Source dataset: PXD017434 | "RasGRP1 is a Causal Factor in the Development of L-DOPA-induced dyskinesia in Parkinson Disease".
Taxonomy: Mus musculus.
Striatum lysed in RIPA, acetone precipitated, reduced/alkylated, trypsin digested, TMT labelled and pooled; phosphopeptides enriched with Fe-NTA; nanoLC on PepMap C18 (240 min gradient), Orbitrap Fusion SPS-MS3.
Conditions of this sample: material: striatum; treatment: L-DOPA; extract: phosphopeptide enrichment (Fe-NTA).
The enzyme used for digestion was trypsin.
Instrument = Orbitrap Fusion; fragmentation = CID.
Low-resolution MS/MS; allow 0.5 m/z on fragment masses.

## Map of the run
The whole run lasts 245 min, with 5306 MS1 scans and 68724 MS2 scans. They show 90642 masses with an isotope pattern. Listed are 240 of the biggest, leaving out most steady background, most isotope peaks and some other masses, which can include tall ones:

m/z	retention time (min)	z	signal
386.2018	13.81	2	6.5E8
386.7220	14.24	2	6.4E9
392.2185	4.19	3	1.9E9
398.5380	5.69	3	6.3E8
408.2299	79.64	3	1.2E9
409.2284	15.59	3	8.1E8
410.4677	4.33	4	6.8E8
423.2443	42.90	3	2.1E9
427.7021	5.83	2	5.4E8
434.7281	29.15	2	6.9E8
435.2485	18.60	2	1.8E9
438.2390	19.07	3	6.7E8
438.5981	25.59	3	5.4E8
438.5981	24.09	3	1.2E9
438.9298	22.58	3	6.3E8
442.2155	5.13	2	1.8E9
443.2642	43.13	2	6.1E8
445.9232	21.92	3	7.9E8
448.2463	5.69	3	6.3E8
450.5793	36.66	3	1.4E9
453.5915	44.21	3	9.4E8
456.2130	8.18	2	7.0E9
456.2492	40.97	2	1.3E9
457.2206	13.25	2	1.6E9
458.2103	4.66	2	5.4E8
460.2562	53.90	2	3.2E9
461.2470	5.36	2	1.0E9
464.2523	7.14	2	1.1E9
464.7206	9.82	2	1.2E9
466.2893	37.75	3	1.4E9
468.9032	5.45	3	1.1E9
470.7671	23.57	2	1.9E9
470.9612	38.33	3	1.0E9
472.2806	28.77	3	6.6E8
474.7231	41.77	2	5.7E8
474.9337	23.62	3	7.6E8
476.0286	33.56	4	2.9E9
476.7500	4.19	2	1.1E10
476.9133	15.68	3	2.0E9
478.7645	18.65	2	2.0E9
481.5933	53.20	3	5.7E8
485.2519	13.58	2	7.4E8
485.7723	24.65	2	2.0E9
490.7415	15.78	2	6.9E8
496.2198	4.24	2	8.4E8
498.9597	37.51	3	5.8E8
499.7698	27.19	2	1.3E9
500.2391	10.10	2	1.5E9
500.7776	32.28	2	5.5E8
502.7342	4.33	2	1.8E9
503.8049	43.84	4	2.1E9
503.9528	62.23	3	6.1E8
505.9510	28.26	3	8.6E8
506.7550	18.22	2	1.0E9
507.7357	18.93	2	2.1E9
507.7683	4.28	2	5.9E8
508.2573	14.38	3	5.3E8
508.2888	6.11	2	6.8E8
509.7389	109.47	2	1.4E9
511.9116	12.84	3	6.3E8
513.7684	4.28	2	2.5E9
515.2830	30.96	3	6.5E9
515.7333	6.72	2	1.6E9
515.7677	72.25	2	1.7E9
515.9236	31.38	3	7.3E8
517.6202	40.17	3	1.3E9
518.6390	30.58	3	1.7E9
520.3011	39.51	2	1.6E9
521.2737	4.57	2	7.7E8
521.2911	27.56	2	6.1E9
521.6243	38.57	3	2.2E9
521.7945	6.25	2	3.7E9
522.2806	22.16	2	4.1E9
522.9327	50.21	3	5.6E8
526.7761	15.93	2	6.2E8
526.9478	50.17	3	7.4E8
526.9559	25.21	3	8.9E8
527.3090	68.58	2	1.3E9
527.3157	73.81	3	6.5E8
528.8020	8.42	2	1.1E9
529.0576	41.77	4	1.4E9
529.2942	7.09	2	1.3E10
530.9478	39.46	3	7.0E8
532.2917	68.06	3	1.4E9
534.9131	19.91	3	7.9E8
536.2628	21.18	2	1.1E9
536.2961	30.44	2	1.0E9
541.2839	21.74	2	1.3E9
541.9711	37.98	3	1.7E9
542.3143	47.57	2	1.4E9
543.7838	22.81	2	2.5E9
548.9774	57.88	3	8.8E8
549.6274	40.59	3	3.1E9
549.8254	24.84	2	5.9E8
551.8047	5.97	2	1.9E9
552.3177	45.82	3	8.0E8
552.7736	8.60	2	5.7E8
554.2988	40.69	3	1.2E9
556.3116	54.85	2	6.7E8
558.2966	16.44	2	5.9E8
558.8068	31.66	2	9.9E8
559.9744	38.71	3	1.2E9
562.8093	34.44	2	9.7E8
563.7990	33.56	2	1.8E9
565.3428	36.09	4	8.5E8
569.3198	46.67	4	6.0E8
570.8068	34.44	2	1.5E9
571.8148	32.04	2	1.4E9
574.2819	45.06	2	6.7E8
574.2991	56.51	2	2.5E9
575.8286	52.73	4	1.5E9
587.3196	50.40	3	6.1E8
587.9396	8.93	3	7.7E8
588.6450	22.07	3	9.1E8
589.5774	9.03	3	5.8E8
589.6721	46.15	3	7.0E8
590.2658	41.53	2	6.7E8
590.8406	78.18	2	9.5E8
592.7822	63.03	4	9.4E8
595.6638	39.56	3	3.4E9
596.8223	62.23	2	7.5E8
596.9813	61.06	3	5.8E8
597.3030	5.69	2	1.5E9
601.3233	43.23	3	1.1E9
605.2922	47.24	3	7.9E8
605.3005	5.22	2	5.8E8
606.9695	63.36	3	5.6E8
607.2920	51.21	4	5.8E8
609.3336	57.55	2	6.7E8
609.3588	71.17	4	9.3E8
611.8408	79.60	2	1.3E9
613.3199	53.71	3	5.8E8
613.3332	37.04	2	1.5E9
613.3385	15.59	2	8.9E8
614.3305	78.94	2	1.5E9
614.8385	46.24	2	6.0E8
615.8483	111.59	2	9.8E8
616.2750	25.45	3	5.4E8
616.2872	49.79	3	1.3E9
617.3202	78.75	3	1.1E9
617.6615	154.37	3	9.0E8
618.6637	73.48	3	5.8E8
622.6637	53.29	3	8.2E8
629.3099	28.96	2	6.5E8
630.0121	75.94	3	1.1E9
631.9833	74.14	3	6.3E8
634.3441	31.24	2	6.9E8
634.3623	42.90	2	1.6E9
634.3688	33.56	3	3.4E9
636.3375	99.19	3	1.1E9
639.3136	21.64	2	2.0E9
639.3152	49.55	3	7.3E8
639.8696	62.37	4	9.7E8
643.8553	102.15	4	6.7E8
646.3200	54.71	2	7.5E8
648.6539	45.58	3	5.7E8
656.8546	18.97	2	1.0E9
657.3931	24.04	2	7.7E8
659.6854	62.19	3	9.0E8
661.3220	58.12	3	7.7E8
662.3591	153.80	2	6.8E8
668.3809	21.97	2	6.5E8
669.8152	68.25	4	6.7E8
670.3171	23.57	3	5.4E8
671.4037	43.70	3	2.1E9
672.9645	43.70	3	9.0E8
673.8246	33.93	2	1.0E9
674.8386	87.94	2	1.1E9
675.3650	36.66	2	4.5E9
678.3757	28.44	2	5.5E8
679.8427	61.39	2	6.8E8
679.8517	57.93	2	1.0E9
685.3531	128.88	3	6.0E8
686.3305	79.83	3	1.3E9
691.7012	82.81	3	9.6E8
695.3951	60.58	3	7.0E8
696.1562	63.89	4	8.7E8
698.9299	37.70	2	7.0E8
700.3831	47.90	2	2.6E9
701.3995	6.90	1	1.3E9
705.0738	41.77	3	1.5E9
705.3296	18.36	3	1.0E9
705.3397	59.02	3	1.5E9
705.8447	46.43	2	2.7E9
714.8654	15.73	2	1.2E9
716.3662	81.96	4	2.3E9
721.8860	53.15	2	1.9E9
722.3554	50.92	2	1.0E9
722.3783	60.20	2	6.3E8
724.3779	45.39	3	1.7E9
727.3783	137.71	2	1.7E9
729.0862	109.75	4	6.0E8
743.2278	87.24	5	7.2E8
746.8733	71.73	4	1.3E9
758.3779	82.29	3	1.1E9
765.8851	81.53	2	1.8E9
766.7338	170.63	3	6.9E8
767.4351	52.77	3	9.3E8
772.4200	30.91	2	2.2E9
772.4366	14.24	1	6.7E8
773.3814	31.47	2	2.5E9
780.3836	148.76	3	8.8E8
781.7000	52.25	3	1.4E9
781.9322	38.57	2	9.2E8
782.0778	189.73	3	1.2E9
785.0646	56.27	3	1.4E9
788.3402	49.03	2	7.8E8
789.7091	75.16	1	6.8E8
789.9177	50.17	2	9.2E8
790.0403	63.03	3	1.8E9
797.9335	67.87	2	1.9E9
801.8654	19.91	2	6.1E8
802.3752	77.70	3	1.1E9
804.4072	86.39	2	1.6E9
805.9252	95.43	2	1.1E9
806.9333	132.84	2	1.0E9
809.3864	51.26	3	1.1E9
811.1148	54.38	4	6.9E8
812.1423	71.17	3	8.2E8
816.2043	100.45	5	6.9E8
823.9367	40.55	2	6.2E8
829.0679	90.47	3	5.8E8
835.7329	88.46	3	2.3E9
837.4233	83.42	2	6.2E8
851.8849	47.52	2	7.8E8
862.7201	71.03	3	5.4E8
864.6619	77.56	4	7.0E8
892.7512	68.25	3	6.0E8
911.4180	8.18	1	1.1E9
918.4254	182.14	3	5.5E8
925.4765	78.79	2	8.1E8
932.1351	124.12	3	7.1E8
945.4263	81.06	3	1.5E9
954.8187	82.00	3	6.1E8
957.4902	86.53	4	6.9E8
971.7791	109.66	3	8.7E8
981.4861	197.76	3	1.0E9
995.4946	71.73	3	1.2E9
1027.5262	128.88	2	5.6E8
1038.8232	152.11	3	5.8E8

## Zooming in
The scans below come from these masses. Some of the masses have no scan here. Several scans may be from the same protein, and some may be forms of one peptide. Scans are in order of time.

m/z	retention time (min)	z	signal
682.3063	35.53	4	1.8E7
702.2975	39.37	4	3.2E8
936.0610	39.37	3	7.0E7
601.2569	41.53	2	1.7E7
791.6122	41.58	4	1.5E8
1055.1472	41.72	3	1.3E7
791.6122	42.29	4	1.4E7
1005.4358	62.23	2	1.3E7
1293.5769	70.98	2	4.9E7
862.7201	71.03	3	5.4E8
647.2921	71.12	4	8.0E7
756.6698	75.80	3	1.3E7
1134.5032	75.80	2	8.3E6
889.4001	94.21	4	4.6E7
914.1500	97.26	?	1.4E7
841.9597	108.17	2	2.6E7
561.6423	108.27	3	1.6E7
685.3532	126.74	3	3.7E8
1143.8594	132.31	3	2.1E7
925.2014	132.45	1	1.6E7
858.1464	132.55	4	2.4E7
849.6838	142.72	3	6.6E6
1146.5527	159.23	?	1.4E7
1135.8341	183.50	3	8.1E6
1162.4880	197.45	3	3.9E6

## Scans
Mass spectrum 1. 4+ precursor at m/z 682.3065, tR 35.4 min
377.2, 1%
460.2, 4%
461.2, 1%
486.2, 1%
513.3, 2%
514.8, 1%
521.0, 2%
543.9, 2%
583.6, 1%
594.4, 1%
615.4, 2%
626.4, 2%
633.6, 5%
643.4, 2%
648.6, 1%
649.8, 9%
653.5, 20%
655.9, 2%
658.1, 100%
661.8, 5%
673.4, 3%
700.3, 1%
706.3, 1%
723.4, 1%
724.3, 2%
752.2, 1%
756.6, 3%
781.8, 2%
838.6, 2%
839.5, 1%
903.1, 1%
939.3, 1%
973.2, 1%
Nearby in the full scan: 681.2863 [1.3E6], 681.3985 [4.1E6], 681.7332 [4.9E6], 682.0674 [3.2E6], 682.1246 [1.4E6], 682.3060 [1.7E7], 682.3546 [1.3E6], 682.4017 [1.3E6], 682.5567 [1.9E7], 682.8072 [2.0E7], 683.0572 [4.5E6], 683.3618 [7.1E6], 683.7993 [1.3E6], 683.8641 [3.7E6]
Fragment ions: b2 at 460.2, b2 M+1 at 461.2, p-H3PO4++++ at 658.1, y15+++ at 756.6, y10++ at 838.6
First choice: (tmt)-DDS(ph)HSAEDSEDEK(tmt)DDHK(tmt)
Confidence: low
Other possibilities: (tmt)-DDSHS(ph)AEDSEDEK(tmt)DDHK(tmt) - low; (tmt)-DDSHSAEDS(ph)EDEK(tmt)DDHK(tmt) - very low
Source protein: Nuclear ubiquitous casein and cyclin-dependent kinase substrate 1 (Nucks1, Q80XU3)

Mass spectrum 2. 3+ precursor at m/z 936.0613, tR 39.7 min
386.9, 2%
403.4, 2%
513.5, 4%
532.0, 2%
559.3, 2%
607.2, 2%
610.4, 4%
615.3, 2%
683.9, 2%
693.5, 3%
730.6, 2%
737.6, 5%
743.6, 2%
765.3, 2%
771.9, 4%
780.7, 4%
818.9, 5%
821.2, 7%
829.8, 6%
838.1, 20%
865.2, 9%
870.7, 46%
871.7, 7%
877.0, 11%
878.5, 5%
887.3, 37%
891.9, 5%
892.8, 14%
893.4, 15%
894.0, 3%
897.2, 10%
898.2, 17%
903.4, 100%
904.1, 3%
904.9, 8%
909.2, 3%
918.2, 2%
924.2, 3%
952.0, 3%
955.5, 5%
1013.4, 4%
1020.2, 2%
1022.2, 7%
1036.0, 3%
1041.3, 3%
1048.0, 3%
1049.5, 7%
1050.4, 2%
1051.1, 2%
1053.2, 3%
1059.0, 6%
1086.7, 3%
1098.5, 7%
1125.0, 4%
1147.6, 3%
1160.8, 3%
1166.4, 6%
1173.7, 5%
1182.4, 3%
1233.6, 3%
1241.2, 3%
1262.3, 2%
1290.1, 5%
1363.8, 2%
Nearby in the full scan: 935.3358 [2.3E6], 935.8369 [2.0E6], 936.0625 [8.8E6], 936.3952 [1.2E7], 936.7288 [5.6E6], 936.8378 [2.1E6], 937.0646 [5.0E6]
Fragment ions: y2 at 513.5, y3-H2O at 610.4, y4 at 743.6, y9-H3PO4++ at 771.9, y10++ at 878.5, y11-H3PO4++ at 894.0, p-H3PO4+++ at 903.4, b15-H3PO4++ at 1098.5, y15-H3PO4++ at 1125.0, b15++ at 1147.6, b8 at 1166.4
First choice: (tmt)-DDSHS(ph)AEDS(ph)EDEK(tmt)DDHK(tmt)
Confidence: low
Other possibilities: (tmt)-DDS(ph)HSAEDS(ph)EDEK(tmt)DDHK(tmt) - low
Source protein: Nuclear ubiquitous casein and cyclin-dependent kinase substrate 1 (Nucks1, Q80XU3)

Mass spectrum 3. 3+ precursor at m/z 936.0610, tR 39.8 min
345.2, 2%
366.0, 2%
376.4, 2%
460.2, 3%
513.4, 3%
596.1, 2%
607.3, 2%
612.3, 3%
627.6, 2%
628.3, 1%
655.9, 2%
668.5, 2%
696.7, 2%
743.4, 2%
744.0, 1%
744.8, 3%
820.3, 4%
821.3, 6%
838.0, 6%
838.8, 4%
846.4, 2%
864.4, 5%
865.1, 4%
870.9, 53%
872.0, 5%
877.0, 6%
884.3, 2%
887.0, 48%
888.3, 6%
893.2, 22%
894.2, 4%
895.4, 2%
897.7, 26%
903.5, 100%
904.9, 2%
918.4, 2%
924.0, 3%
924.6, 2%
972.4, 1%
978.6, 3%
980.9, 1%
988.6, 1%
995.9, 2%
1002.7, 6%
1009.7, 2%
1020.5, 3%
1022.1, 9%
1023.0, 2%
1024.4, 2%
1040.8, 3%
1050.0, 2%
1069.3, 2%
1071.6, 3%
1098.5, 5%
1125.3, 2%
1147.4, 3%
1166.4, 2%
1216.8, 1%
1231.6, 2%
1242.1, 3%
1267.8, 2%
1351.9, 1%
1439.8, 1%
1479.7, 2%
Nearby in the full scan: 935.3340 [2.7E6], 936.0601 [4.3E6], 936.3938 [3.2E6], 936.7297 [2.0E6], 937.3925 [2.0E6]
Fragment ions: y1 at 376.4, b2 at 460.2, y2 at 513.4, p-H3PO4+++ at 903.5, y12++ at 978.6, y13++ at 1022.1, b14-H3PO4++ at 1040.8, b15-H3PO4++ at 1098.5, b15++ at 1147.4, b8 at 1166.4, y16++ at 1231.6
First choice: (tmt)-DDS(ph)HSAEDS(ph)EDEK(tmt)DDHK(tmt)
Confidence: medium
Other possibilities: (tmt)-DDSHS(ph)AEDS(ph)EDEK(tmt)DDHK(tmt) - very low; (tmt)-DDS(ph)HS(ph)AEDSEDEK(tmt)DDHK(tmt) - very low
Source protein: Nuclear ubiquitous casein and cyclin-dependent kinase substrate 1 (Nucks1, Q80XU3)

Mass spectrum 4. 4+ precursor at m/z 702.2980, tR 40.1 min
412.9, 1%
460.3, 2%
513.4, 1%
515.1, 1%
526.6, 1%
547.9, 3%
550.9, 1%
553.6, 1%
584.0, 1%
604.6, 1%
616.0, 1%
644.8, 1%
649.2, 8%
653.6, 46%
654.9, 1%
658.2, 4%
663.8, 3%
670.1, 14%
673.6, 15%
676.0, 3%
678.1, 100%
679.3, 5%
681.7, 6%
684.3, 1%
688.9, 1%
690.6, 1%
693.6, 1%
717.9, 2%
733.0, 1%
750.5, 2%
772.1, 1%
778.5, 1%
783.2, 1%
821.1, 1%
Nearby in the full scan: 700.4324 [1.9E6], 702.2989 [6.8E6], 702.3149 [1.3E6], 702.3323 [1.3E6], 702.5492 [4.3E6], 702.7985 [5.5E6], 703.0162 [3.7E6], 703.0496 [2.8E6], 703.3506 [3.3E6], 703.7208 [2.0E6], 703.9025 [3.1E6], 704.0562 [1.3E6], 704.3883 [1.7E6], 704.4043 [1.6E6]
Fragment ions: y9+++ at 547.9, b9-H2O++ at 658.2, p-H3PO4++++ at 678.1, y15-H3PO4+++ at 750.5
First choice: (tmt)-DDSHS(ph)AEDS(ph)EDEK(tmt)DDHK(tmt)
Confidence: medium
Other possibilities: (tmt)-DDS(ph)HSAEDS(ph)EDEK(tmt)DDHK(tmt) - very low
Source protein: Nuclear ubiquitous casein and cyclin-dependent kinase substrate 1 (Nucks1, Q80XU3)

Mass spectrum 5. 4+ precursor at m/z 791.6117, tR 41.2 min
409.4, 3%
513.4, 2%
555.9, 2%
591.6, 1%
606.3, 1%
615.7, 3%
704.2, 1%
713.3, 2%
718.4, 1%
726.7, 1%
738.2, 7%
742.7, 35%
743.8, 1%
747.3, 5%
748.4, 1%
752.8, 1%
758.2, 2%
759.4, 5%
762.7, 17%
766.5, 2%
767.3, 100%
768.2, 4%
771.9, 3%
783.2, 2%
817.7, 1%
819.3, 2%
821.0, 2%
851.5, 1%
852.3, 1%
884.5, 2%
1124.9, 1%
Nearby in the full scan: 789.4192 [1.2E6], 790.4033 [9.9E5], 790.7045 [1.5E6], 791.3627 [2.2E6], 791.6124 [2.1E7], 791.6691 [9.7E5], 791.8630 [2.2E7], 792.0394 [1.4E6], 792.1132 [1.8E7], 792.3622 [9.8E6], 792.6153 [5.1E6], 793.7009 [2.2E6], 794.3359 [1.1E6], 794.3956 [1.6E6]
Fragment ions: b3++ at 409.4, y6++ at 615.7, b9++ at 762.7, p-H3PO4++++ at 767.3, y9-H3PO4++ at 771.9, y9++ at 821.0
First choice: (tmt)-K(tmt)DDS(ph)HSAEDS(ph)EDEK(tmt)DDHK(tmt)
Confidence: low
Other possibilities: (tmt)-K(tmt)DDSHS(ph)AEDS(ph)EDEK(tmt)DDHK(tmt) - low
Source protein: Nuclear ubiquitous casein and cyclin-dependent kinase substrate 1 (Nucks1, Q80XU3)

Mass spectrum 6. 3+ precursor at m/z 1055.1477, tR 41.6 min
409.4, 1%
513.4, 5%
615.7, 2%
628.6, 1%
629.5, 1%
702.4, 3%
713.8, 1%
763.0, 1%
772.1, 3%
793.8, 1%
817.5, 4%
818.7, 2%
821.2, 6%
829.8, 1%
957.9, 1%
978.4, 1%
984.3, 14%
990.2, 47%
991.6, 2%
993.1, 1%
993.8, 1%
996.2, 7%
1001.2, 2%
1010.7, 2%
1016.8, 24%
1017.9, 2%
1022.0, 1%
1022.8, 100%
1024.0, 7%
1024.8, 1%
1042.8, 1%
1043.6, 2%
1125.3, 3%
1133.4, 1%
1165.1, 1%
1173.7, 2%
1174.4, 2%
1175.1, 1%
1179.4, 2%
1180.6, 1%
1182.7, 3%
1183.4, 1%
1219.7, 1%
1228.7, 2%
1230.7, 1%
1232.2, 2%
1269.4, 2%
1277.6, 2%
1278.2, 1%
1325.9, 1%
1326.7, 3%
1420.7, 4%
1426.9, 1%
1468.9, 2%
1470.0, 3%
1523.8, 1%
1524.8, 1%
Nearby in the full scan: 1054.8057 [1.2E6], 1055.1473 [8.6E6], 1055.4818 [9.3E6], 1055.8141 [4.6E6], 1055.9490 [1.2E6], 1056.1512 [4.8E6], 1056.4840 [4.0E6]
Fragment ions: y2 at 513.4, b2 at 702.4, y9-H3PO4++ at 772.1, b3 at 817.5, b3 M+1 at 818.7, y9++ at 821.2, b4 at 984.3, p-H3PO4+++ at 1022.8, y15-H3PO4++ at 1125.3, y16-H3PO4++ at 1182.7
First choice: (tmt)-K(tmt)DDS(ph)HSAEDS(ph)EDEK(tmt)DDHK(tmt)
Confidence: medium
Other possibilities: (tmt)-K(tmt)DDSHS(ph)AEDS(ph)EDEK(tmt)DDHK(tmt) - very low
Source protein: Nuclear ubiquitous casein and cyclin-dependent kinase substrate 1 (Nucks1, Q80XU3)

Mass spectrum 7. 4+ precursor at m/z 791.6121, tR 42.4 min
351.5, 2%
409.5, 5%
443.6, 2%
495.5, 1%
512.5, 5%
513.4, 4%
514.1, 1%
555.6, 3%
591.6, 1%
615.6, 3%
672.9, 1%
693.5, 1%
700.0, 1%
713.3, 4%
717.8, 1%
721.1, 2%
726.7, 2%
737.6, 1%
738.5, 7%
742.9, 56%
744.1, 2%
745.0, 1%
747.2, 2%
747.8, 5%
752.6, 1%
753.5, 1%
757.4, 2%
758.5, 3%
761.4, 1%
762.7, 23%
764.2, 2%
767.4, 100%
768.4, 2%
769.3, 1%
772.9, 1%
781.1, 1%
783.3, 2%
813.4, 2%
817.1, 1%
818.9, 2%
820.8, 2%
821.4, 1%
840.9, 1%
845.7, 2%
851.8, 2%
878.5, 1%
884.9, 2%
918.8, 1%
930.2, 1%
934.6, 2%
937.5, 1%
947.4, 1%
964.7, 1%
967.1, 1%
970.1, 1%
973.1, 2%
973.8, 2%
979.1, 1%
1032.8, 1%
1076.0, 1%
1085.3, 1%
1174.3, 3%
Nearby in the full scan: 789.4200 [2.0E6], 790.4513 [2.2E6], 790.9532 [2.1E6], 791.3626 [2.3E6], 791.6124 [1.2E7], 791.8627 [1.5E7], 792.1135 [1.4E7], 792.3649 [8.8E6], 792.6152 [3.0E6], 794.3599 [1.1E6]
Fragment ions: b3++ at 409.5, b5-H3PO4++ at 512.5, y6++ at 615.6, b9-H3PO4++ at 713.3, b9++ at 762.7, p-H3PO4++++ at 767.4, y13-H3PO4++ at 973.1, y15++ at 1174.3
First choice: (tmt)-K(tmt)DDS(ph)HSAEDS(ph)EDEK(tmt)DDHK(tmt)
Confidence: fairly high
Other possibilities: (tmt)-K(tmt)DDSHS(ph)AEDS(ph)EDEK(tmt)DDHK(tmt) - very low
Source protein: Nuclear ubiquitous casein and cyclin-dependent kinase substrate 1 (Nucks1, Q80XU3)

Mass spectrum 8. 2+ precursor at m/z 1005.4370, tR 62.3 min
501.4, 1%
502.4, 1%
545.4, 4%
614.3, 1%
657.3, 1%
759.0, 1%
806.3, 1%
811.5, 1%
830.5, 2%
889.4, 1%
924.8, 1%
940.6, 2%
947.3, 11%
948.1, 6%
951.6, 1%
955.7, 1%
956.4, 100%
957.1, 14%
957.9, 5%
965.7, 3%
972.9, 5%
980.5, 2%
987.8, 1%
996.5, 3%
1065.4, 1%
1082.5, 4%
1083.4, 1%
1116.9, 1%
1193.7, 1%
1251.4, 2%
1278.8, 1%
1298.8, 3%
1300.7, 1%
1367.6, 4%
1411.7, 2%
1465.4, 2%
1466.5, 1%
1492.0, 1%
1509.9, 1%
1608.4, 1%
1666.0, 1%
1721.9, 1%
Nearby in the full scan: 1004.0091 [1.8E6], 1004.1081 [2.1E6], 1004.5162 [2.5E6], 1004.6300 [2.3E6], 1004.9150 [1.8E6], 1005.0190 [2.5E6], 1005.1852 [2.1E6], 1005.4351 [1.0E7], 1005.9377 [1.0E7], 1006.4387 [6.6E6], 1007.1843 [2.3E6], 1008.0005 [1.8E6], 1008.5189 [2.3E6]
Fragment ions: b3 at 545.4, b4-H3PO4 at 614.3, b6-H3PO4 at 830.5, p-H3PO4++ at 956.4, p-H2O++ at 996.5, y10 at 1082.5, y10 M+1 at 1083.4, y12 at 1298.8, y13-H3PO4 at 1367.6, b11-H3PO4 at 1411.7, y13 at 1465.4, y13 M+1 at 1466.5
First choice: (tmt)-AEDS(ph)SEGHEEEVLGGR
Confidence: medium
Other possibilities: (tmt)-AEDSS(ph)EGHEEEVLGGR - very low
Source protein: Receptor-type tyrosine-protein phosphatase-like N (Ptprn, Q60673)

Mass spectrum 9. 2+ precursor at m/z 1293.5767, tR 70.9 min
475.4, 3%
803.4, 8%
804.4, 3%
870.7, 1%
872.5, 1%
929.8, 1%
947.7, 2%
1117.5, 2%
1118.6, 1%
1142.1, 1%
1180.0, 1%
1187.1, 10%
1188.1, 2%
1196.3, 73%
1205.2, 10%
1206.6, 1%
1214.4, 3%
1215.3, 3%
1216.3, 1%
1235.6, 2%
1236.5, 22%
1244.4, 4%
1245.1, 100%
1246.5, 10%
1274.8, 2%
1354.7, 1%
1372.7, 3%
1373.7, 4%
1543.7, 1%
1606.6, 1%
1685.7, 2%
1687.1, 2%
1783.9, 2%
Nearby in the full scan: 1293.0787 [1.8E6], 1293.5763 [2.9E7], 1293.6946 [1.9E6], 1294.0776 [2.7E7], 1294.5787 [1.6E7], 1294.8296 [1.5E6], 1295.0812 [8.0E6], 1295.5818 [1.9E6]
Fragment ions: y2 at 475.4, b5 at 803.4, b5 M+1 at 804.4, b6-H3PO4 at 872.5, y4 at 947.7, b8 at 1214.4, b8 M+1 at 1215.3, y7-H3PO4 at 1274.8, y7-H2O at 1354.7, y7 at 1372.7
First choice: (tmt)-NSQEDS(ph)EDS(ph)EEK(tmt)DVK(tmt)
Confidence: fairly high
Source protein: Nuclear ubiquitous casein and cyclin-dependent kinase substrate 1 (Nucks1, Q80XU3)

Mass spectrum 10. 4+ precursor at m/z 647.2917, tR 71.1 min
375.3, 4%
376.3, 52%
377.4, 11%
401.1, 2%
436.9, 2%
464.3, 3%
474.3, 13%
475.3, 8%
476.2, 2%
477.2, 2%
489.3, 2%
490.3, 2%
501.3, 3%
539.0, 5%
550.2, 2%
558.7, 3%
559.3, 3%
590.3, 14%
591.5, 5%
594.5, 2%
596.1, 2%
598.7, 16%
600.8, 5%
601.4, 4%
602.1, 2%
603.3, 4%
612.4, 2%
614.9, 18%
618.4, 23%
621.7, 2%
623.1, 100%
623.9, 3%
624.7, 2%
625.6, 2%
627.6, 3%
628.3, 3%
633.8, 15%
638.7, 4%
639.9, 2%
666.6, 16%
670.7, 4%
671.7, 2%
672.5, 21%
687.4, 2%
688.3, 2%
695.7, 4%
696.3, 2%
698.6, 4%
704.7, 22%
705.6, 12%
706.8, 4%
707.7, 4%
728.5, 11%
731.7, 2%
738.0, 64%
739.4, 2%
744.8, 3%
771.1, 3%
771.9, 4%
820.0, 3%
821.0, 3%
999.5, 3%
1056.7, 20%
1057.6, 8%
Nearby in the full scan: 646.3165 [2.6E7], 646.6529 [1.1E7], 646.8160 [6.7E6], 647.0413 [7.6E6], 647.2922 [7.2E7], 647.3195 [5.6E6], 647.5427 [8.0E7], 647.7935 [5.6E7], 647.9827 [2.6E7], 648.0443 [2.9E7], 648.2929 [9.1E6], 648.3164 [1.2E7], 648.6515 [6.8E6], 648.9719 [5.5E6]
Fragment ions: y1 at 376.3, y1 M+1 at 377.4, y4++ at 474.3, b7-H3PO4++ at 501.3, b8-H3PO4++ at 558.7, b3 at 559.3, y3 at 590.3, b8-H2O++ at 598.7, p-H3PO4++++ at 623.1, y11+++ at 633.8, b13++ at 1056.7
First choice: (tmt)-NSQEDS(ph)EDS(ph)EEK(tmt)DVK(tmt)
Confidence: fairly high
Source protein: Nuclear ubiquitous casein and cyclin-dependent kinase substrate 1 (Nucks1, Q80XU3)

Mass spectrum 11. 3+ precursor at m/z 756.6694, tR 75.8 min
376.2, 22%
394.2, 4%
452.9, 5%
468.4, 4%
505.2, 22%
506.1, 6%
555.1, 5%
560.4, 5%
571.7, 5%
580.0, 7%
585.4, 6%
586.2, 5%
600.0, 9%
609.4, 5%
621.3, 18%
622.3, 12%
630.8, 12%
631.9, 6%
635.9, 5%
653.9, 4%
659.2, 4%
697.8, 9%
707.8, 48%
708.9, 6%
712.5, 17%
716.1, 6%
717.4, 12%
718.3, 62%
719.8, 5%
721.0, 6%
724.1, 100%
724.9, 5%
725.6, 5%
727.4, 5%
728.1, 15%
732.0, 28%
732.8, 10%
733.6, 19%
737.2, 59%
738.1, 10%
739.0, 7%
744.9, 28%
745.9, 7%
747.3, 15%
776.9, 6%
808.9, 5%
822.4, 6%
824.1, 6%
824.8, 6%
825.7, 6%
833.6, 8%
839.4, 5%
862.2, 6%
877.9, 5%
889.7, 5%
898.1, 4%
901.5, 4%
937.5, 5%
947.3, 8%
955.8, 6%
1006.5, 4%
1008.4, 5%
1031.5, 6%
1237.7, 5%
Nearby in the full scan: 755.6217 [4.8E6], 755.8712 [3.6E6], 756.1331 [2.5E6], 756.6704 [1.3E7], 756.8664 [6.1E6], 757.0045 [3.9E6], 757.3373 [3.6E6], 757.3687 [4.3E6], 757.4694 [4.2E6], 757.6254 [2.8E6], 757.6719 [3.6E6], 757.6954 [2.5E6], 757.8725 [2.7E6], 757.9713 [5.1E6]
Fragment ions: y1 at 376.2, y2 at 505.2, y2 M+1 at 506.1, b3 at 621.3, y8++ at 630.8, b10-H3PO4++ at 653.9, p-H3PO4+++ at 724.1, y11-H3PO4++ at 732.0, b5 at 822.4, b6 at 937.5, b7 at 1008.4, y6 at 1031.5, b9 at 1237.7
First choice: (tmt)-EYVSNDATQS(ph)DDEEK(tmt)
Confidence: fairly high
Other possibilities: (tmt)-EYVSNDAT(ph)QSDDEEK(tmt) - very low
Source protein: WD repeat-containing protein 44 (Wdr44, Q6NVE8)

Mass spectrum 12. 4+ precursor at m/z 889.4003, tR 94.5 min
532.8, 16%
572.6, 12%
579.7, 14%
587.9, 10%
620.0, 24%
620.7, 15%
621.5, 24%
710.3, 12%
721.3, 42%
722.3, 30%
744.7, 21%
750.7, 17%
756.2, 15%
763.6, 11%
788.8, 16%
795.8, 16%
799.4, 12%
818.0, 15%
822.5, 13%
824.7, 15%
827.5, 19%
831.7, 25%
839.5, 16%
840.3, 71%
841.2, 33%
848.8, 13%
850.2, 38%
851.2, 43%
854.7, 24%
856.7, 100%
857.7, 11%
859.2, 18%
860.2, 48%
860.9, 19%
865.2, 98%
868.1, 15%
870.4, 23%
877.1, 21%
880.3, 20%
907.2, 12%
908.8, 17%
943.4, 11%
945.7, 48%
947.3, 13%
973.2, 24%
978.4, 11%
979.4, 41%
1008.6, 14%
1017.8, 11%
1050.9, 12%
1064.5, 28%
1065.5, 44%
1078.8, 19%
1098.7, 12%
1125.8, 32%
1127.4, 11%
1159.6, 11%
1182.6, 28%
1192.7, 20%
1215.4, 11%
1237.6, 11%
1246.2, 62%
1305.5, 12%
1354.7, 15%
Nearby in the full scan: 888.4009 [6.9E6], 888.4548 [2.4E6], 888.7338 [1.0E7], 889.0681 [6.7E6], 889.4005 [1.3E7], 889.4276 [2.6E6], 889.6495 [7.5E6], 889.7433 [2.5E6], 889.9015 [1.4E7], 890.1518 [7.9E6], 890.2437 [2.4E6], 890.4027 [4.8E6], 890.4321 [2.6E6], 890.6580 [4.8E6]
Against scan 11, this peptide measures about 1286.59 Da heavier. Shared peaks include that scan's b3, b5, b7 and b9.
Fragment ions: b3 at 621.5, y7 at 721.3, b5 at 822.5, p-H3PO4++++ at 865.2, b7 at 1008.6, y10 at 1064.5, b15++ at 1125.8, y18++ at 1159.6, y11 at 1192.7, b9 at 1237.6, b17++ at 1246.2, y12 at 1305.5
First choice: (tmt)-EYVSNDATQS(ph)DDEEK(tmt)LQSQQTDTDGGR
Confidence: medium
Other possibilities: (tmt)-EYVSNDAT(ph)QSDDEEK(tmt)LQSQQTDTDGGR - very low
Source protein: WD repeat-containing protein 44 (Wdr44, Q6NVE8), if the peptide is right

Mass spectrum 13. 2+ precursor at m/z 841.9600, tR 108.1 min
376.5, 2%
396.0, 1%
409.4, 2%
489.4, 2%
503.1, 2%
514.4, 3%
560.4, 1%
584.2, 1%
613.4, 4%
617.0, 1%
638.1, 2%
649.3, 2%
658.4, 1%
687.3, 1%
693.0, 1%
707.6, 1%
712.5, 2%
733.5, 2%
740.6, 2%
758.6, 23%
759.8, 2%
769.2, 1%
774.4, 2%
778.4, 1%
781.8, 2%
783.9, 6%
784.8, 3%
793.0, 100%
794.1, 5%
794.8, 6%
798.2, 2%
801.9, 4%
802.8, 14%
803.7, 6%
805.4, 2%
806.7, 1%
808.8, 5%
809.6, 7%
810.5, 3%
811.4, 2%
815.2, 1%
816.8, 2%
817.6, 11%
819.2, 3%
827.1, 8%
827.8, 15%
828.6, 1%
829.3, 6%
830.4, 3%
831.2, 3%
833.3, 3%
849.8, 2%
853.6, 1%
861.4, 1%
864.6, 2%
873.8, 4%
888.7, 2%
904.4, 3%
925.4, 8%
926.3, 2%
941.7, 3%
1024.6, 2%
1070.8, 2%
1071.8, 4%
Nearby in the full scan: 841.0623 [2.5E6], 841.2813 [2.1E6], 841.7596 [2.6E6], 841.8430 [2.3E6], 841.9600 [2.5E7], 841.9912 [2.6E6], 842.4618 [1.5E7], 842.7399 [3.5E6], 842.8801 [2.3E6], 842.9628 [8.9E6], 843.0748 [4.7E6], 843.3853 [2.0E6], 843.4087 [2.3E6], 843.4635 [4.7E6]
Fragment ions: b3-H3PO4 at 514.4, b4-H3PO4 at 613.4, b5-H3PO4 at 712.5, y5 at 758.6, y5 M+1 at 759.8, p-H3PO4++ at 793.0, b5 at 810.5, b5 M+1 at 811.4, b6 at 925.4, b6 M+1 at 926.3, y8 at 1071.8
First choice: (tmt)-SQS(ph)VVDPTALK(tmt)
Confidence: low
Other possibilities: (tmt)-S(ph)QSVVDPTALK(tmt) - low
Source protein: Clavesin-2 (Clvs2, Q8BG92)

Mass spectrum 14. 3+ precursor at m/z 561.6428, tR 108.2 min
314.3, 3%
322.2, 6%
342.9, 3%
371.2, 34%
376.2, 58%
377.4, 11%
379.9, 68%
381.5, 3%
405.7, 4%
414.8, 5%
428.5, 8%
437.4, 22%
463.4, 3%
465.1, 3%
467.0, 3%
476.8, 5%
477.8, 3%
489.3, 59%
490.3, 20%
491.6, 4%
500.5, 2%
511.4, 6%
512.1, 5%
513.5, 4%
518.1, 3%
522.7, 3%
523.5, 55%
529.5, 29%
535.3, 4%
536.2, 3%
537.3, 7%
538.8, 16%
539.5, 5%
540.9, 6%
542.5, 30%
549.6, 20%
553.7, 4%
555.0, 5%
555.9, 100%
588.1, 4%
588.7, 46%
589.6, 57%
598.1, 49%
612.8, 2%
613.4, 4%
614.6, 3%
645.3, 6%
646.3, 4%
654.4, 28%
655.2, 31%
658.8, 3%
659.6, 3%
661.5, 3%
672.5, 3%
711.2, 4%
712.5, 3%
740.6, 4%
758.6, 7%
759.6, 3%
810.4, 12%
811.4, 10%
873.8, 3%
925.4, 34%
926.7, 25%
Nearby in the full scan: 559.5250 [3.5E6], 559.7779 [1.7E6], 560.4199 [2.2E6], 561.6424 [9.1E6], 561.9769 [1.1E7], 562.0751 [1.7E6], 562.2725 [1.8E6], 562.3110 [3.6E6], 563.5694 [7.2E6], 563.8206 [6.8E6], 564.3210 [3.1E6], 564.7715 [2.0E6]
Fragment ions: y1 at 376.2, y1 M+1 at 377.4, y5++ at 379.9, y6++ at 437.4, y2 at 489.3, y2 M+1 at 490.3, p-H2O+++ at 555.9, b9-H2O++ at 588.7, b9++ at 598.1, b4-H3PO4 at 613.4, b10++ at 654.4, b4 at 711.2, b5 at 810.4, b6 at 925.4
First choice: (tmt)-SQS(ph)VVDPTALK(tmt)
Confidence: medium
Other possibilities: (tmt)-S(ph)QSVVDPTALK(tmt) - very low
Source protein: Clavesin-2 (Clvs2, Q8BG92)

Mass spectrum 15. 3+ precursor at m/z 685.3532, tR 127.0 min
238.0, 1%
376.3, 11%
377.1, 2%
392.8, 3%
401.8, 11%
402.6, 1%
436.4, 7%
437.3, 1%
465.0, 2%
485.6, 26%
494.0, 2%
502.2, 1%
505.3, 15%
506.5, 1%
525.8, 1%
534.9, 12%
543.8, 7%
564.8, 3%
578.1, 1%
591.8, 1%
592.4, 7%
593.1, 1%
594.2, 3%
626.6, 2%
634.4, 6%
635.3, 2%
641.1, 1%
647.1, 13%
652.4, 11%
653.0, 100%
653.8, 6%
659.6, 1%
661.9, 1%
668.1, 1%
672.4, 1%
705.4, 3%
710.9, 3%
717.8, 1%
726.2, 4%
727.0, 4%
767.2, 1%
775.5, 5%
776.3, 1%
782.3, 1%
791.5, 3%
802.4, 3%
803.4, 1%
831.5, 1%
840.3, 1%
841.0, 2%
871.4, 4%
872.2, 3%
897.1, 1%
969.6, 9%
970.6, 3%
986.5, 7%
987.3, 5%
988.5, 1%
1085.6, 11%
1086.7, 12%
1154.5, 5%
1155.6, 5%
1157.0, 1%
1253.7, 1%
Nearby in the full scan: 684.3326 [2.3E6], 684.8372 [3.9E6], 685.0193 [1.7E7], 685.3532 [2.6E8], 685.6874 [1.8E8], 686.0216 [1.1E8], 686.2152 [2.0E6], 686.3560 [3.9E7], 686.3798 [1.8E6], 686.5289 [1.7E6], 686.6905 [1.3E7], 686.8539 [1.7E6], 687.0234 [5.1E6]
Fragment ions: none
First choice: unassigned

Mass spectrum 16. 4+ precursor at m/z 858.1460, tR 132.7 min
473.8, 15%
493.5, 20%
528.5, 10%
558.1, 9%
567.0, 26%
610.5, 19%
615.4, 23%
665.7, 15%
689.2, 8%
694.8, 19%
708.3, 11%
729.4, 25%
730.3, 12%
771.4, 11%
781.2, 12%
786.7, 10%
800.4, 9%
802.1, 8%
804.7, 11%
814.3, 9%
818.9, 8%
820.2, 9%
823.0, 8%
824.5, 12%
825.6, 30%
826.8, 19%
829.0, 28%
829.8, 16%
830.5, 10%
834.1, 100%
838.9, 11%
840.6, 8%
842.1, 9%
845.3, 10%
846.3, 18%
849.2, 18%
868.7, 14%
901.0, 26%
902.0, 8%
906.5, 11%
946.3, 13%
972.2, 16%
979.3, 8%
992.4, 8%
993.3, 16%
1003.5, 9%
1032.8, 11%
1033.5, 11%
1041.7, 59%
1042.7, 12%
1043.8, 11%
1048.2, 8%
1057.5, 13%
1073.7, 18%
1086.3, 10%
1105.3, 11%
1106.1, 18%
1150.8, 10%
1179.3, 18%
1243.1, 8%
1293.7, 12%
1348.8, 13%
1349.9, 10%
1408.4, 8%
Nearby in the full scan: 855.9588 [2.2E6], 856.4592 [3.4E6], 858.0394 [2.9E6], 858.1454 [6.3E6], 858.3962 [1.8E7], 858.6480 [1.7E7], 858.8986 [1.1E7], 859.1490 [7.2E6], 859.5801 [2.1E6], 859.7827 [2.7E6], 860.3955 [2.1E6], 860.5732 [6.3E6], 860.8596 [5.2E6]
Fragment ions: y5 at 615.4, y6 at 729.4, y6 M+1 at 730.3, y21+++ or b14-H2O++ at 829.0, p-H3PO4++++ at 834.1, y16++ at 993.3, b8 at 1003.5, y17++ at 1041.7, b17++ at 1048.2, y9 at 1073.7, b19++ at 1179.3, b11 at 1348.8, b23++ at 1408.4
First choice: (tmt)-VDNSSLTGESEPQTRS(ph)PDFTNENPLETR
Confidence: medium
Other possibilities: (tmt)-VDNSSLTGESEPQT(ph)RSPDFTNENPLETR - very low; (tmt)-VDNSSLTGESEPQTRSPDFT(ph)NENPLETR - very low
Source protein: Sodium/potassium-transporting ATPase subunit alpha-1 (Atp1a1, Q8VDN2)

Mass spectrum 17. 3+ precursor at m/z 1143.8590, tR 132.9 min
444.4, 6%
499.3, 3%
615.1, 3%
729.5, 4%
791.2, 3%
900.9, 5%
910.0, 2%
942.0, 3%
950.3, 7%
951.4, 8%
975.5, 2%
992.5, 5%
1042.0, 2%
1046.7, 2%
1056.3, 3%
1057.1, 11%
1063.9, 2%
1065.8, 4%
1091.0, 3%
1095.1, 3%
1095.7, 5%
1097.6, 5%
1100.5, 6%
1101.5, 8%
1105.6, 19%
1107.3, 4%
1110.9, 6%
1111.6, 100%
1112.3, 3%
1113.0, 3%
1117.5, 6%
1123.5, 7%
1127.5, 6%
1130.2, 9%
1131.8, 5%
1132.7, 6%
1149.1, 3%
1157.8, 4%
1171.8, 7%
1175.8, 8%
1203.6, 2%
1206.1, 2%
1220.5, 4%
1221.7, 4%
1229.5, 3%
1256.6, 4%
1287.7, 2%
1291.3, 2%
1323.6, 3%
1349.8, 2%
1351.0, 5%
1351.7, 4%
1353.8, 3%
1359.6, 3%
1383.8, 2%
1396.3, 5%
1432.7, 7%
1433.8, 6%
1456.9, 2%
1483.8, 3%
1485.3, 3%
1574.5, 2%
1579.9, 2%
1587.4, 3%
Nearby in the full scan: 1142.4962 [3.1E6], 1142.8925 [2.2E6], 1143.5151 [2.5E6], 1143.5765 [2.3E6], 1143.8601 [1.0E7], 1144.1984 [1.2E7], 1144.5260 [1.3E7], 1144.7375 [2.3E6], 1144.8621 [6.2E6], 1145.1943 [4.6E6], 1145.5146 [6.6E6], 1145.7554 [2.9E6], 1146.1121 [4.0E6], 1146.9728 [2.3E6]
Fragment ions: b2 at 444.4, y6 at 729.5, y17-H3PO4++ at 992.5, b18++ at 1105.6, p-H3PO4+++ at 1111.6, b19-H3PO4++ at 1130.2, b9 at 1132.7, y23++ at 1349.8, y12 at 1432.7, y12 M+1 at 1433.8, b24++ at 1456.9
First choice: (tmt)-VDNSSLTGESEPQTRS(ph)PDFTNENPLETR
Confidence: low
Other possibilities: (tmt)-VDNSSLTGES(ph)EPQTRSPDFTNENPLETR - very low
Source protein: Sodium/potassium-transporting ATPase subunit alpha-1 (Atp1a1, Q8VDN2)

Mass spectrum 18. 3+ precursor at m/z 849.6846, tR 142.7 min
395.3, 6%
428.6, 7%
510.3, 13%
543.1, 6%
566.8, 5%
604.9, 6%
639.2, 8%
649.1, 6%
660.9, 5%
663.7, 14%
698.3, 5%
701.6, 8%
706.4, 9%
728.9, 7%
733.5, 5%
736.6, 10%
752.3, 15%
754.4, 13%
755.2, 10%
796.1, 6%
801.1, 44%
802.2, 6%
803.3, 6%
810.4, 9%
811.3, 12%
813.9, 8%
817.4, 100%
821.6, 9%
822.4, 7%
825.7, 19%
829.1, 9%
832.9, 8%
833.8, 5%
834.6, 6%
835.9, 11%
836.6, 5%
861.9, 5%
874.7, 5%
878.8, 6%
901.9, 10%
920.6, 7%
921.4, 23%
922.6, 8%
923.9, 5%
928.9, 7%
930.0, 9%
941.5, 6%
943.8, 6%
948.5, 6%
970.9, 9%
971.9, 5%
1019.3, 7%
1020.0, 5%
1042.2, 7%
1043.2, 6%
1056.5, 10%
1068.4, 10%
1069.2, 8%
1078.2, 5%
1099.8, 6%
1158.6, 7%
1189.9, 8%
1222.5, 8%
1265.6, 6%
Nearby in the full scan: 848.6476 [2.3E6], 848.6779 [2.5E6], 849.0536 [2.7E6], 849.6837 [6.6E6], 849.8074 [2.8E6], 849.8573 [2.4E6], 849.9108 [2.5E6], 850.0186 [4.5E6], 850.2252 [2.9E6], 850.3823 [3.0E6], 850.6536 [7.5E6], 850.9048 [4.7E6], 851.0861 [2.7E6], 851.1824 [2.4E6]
Fragment ions: y3 at 395.3, y4 at 510.3, y5 at 639.2, b9++ at 663.7, b4 at 706.4, y6 at 754.4, y13++ at 813.9, p-H3PO4+++ at 817.4, y14-H3PO4++ at 829.1, b12++ at 861.9, b6 or y15++ at 921.4, b15-H3PO4++ at 970.9, b17++ at 1158.6, y10 at 1222.5
First choice: (tmt)-VVDYSQFQES(ph)DDADEDYGR
Confidence: high
Source protein: Nuclear ubiquitous casein and cyclin-dependent kinase substrate 1 (Nucks1, Q80XU3)

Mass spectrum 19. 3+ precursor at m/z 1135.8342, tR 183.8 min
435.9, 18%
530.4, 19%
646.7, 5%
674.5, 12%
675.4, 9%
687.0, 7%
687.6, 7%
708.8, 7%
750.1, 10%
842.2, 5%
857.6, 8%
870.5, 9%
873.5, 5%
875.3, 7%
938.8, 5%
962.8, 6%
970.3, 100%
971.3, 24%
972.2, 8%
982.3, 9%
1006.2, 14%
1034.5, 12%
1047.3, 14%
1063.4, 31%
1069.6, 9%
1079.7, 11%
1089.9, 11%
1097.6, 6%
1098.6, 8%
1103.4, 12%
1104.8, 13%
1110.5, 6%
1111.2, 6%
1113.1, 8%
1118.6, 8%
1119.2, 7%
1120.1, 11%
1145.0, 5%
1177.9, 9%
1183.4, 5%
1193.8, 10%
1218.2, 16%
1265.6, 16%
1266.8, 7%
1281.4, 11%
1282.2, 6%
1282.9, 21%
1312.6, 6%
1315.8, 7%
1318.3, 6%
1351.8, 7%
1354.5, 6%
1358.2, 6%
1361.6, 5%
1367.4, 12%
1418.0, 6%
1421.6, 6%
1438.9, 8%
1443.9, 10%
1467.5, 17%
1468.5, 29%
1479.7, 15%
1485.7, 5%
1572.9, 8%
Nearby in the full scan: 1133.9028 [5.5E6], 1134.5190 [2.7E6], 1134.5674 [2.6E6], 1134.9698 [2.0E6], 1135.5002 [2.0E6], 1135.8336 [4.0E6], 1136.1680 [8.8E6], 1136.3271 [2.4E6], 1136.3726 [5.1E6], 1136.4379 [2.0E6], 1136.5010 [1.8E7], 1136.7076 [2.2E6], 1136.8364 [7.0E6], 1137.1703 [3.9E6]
Fragment ions: y7++ at 435.9, y3 at 530.4, y5 at 674.5, y13++ at 750.1, b7 at 842.2, y7 at 870.5, y17++ at 970.3, y19++ at 1063.4, b18++ at 1079.7, p-H3PO4+++ at 1103.4, b10-H3PO4 at 1183.4, y21++ at 1218.2, b10 at 1281.4, b10 M+1 at 1282.2, y22++ at 1282.9, b12 at 1467.5
First choice: (ac)-ASES(ph)DTEEFYDAPEDVHLGTGYPVGSPGK(tmt)
Confidence: low
Other possibilities: (ac)-AS(ph)ESDTEEFYDAPEDVHLGTGYPVGSPGK(tmt) - very low; (ac)-ASESDT(ph)EEFYDAPEDVHLGTGYPVGSPGK(tmt) - very low
Source protein: WD repeat-containing protein 44 (Wdr44, Q6NVE8)

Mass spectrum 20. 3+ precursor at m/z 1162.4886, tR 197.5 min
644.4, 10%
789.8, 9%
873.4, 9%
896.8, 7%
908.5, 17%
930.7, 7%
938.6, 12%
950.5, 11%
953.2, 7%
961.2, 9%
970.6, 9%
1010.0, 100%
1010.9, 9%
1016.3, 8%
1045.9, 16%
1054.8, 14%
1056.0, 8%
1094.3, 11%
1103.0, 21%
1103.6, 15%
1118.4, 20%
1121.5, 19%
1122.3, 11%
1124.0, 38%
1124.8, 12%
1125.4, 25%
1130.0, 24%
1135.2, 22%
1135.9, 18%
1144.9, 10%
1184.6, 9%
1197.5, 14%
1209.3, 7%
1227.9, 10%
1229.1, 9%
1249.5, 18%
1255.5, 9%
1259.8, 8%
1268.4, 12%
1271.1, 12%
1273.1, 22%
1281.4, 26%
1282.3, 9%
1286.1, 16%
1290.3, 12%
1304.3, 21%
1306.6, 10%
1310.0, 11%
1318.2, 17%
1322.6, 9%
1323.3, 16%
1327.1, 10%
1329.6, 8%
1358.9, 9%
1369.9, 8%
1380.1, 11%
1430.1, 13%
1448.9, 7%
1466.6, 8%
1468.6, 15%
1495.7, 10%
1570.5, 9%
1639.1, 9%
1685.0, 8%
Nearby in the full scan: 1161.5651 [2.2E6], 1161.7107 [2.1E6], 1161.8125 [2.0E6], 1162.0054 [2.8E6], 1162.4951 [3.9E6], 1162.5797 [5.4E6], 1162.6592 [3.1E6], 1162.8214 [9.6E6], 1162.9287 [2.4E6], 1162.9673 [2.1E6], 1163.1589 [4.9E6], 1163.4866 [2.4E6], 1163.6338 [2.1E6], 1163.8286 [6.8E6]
Fragment ions: b8-H3PO4 at 873.4, y15++ at 896.8, y7 at 950.5, y17-H3PO4++ or y16++ at 961.2, y17++ at 1010.0, y18++ at 1045.9, y19++ at 1103.0, b9 at 1118.4, p-H3PO4+++ at 1130.0, y20++ at 1184.6, y21-H3PO4++ at 1209.3, b22++ or b23-H3PO4++ at 1268.4, b10 at 1281.4, b10 M+1 at 1282.3, y22++ at 1322.6, b13-H3PO4 at 1466.6
First choice: (ac)-ASES(ph)DTEEFYDAPEDVHLGTGYPVGS(ph)PGK(tmt)
Confidence: very low
Other possibilities: (ac)-AS(ph)ESDTEEFYDAPEDVHLGTGYPVGS(ph)PGK(tmt) - very low; (ac)-ASESDT(ph)EEFYDAPEDVHLGTGYPVGS(ph)PGK(tmt) - very low
Source protein: WD repeat-containing protein 44 (Wdr44, Q6NVE8)

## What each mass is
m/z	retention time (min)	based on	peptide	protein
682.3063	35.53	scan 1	(tmt)-DDS(ph)HSAEDSEDEK(tmt)DDHK(tmt) (site uncertain)	Nucks1
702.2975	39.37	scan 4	(tmt)-DDSHS(ph)AEDS(ph)EDEK(tmt)DDHK(tmt) (site uncertain)	Nucks1
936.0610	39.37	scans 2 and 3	(tmt)-DDS(ph)HSAEDS(ph)EDEK(tmt)DDHK(tmt) (site uncertain)	Nucks1
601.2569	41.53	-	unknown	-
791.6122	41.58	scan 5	(tmt)-K(tmt)DDS(ph)HSAEDS(ph)EDEK(tmt)DDHK(tmt) (site uncertain)	Nucks1
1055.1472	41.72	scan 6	(tmt)-K(tmt)DDS(ph)HSAEDS(ph)EDEK(tmt)DDHK(tmt) (site uncertain)	Nucks1
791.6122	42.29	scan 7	(tmt)-K(tmt)DDS(ph)HSAEDS(ph)EDEK(tmt)DDHK(tmt) (site uncertain)	Nucks1
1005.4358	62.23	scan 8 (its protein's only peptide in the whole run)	(tmt)-AEDS(ph)SEGHEEEVLGGR (site uncertain)	Ptprn (rests on one peptide)
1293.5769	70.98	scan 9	(tmt)-NSQEDS(ph)EDS(ph)EEK(tmt)DVK(tmt)	Nucks1
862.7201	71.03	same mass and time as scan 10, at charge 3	(tmt)-NSQEDS(ph)EDS(ph)EEK(tmt)DVK(tmt)	Nucks1
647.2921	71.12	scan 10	(tmt)-NSQEDS(ph)EDS(ph)EEK(tmt)DVK(tmt)	Nucks1
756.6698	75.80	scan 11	(tmt)-EYVSNDATQS(ph)DDEEK(tmt) (site uncertain)	Wdr44
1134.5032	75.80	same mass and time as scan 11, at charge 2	(tmt)-EYVSNDATQS(ph)DDEEK(tmt) (site uncertain)	Wdr44
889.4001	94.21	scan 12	(tmt)-EYVSNDATQS(ph)DDEEK(tmt)LQSQQTDTDGGR (uncertain)	Wdr44, if the peptide is right
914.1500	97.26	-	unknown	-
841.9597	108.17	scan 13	(tmt)-SQS(ph)VVDPTALK(tmt) (site uncertain)	Clvs2
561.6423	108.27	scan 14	(tmt)-SQS(ph)VVDPTALK(tmt) (site uncertain)	Clvs2
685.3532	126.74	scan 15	unknown	-
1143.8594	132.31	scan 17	(tmt)-VDNSSLTGESEPQTRS(ph)PDFTNENPLETR (site uncertain)	Atp1a1
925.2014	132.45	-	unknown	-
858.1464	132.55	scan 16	(tmt)-VDNSSLTGESEPQTRS(ph)PDFTNENPLETR (site uncertain)	Atp1a1
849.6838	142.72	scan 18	(tmt)-VVDYSQFQES(ph)DDADEDYGR	Nucks1
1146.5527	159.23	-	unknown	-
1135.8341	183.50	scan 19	(ac)-ASES(ph)DTEEFYDAPEDVHLGTGYPVGSPGK(tmt) (site uncertain)	Wdr44
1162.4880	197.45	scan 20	(ac)-ASES(ph)DTEEFYDAPEDVHLGTGYPVGS(ph)PGK(tmt) (site uncertain)	Wdr44

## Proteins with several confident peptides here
- Scans 1, 2, 3, 4, 5, 6, 7, 9, 10 and 18: 4 peptides of Nuclear ubiquitous casein and cyclin-dependent kinase substrate 1 (Nucks1, Q80XU3). These scans cover residues 10-28, 53-67 and 70-87 of its 234 residues.
- Scans 11, 19 and 20: 2 peptides of WD repeat-containing protein 44 (Wdr44, Q6NVE8). These scans cover residues 2-30 and 396-410 of its 915 residues. Scan 12 may belong here too.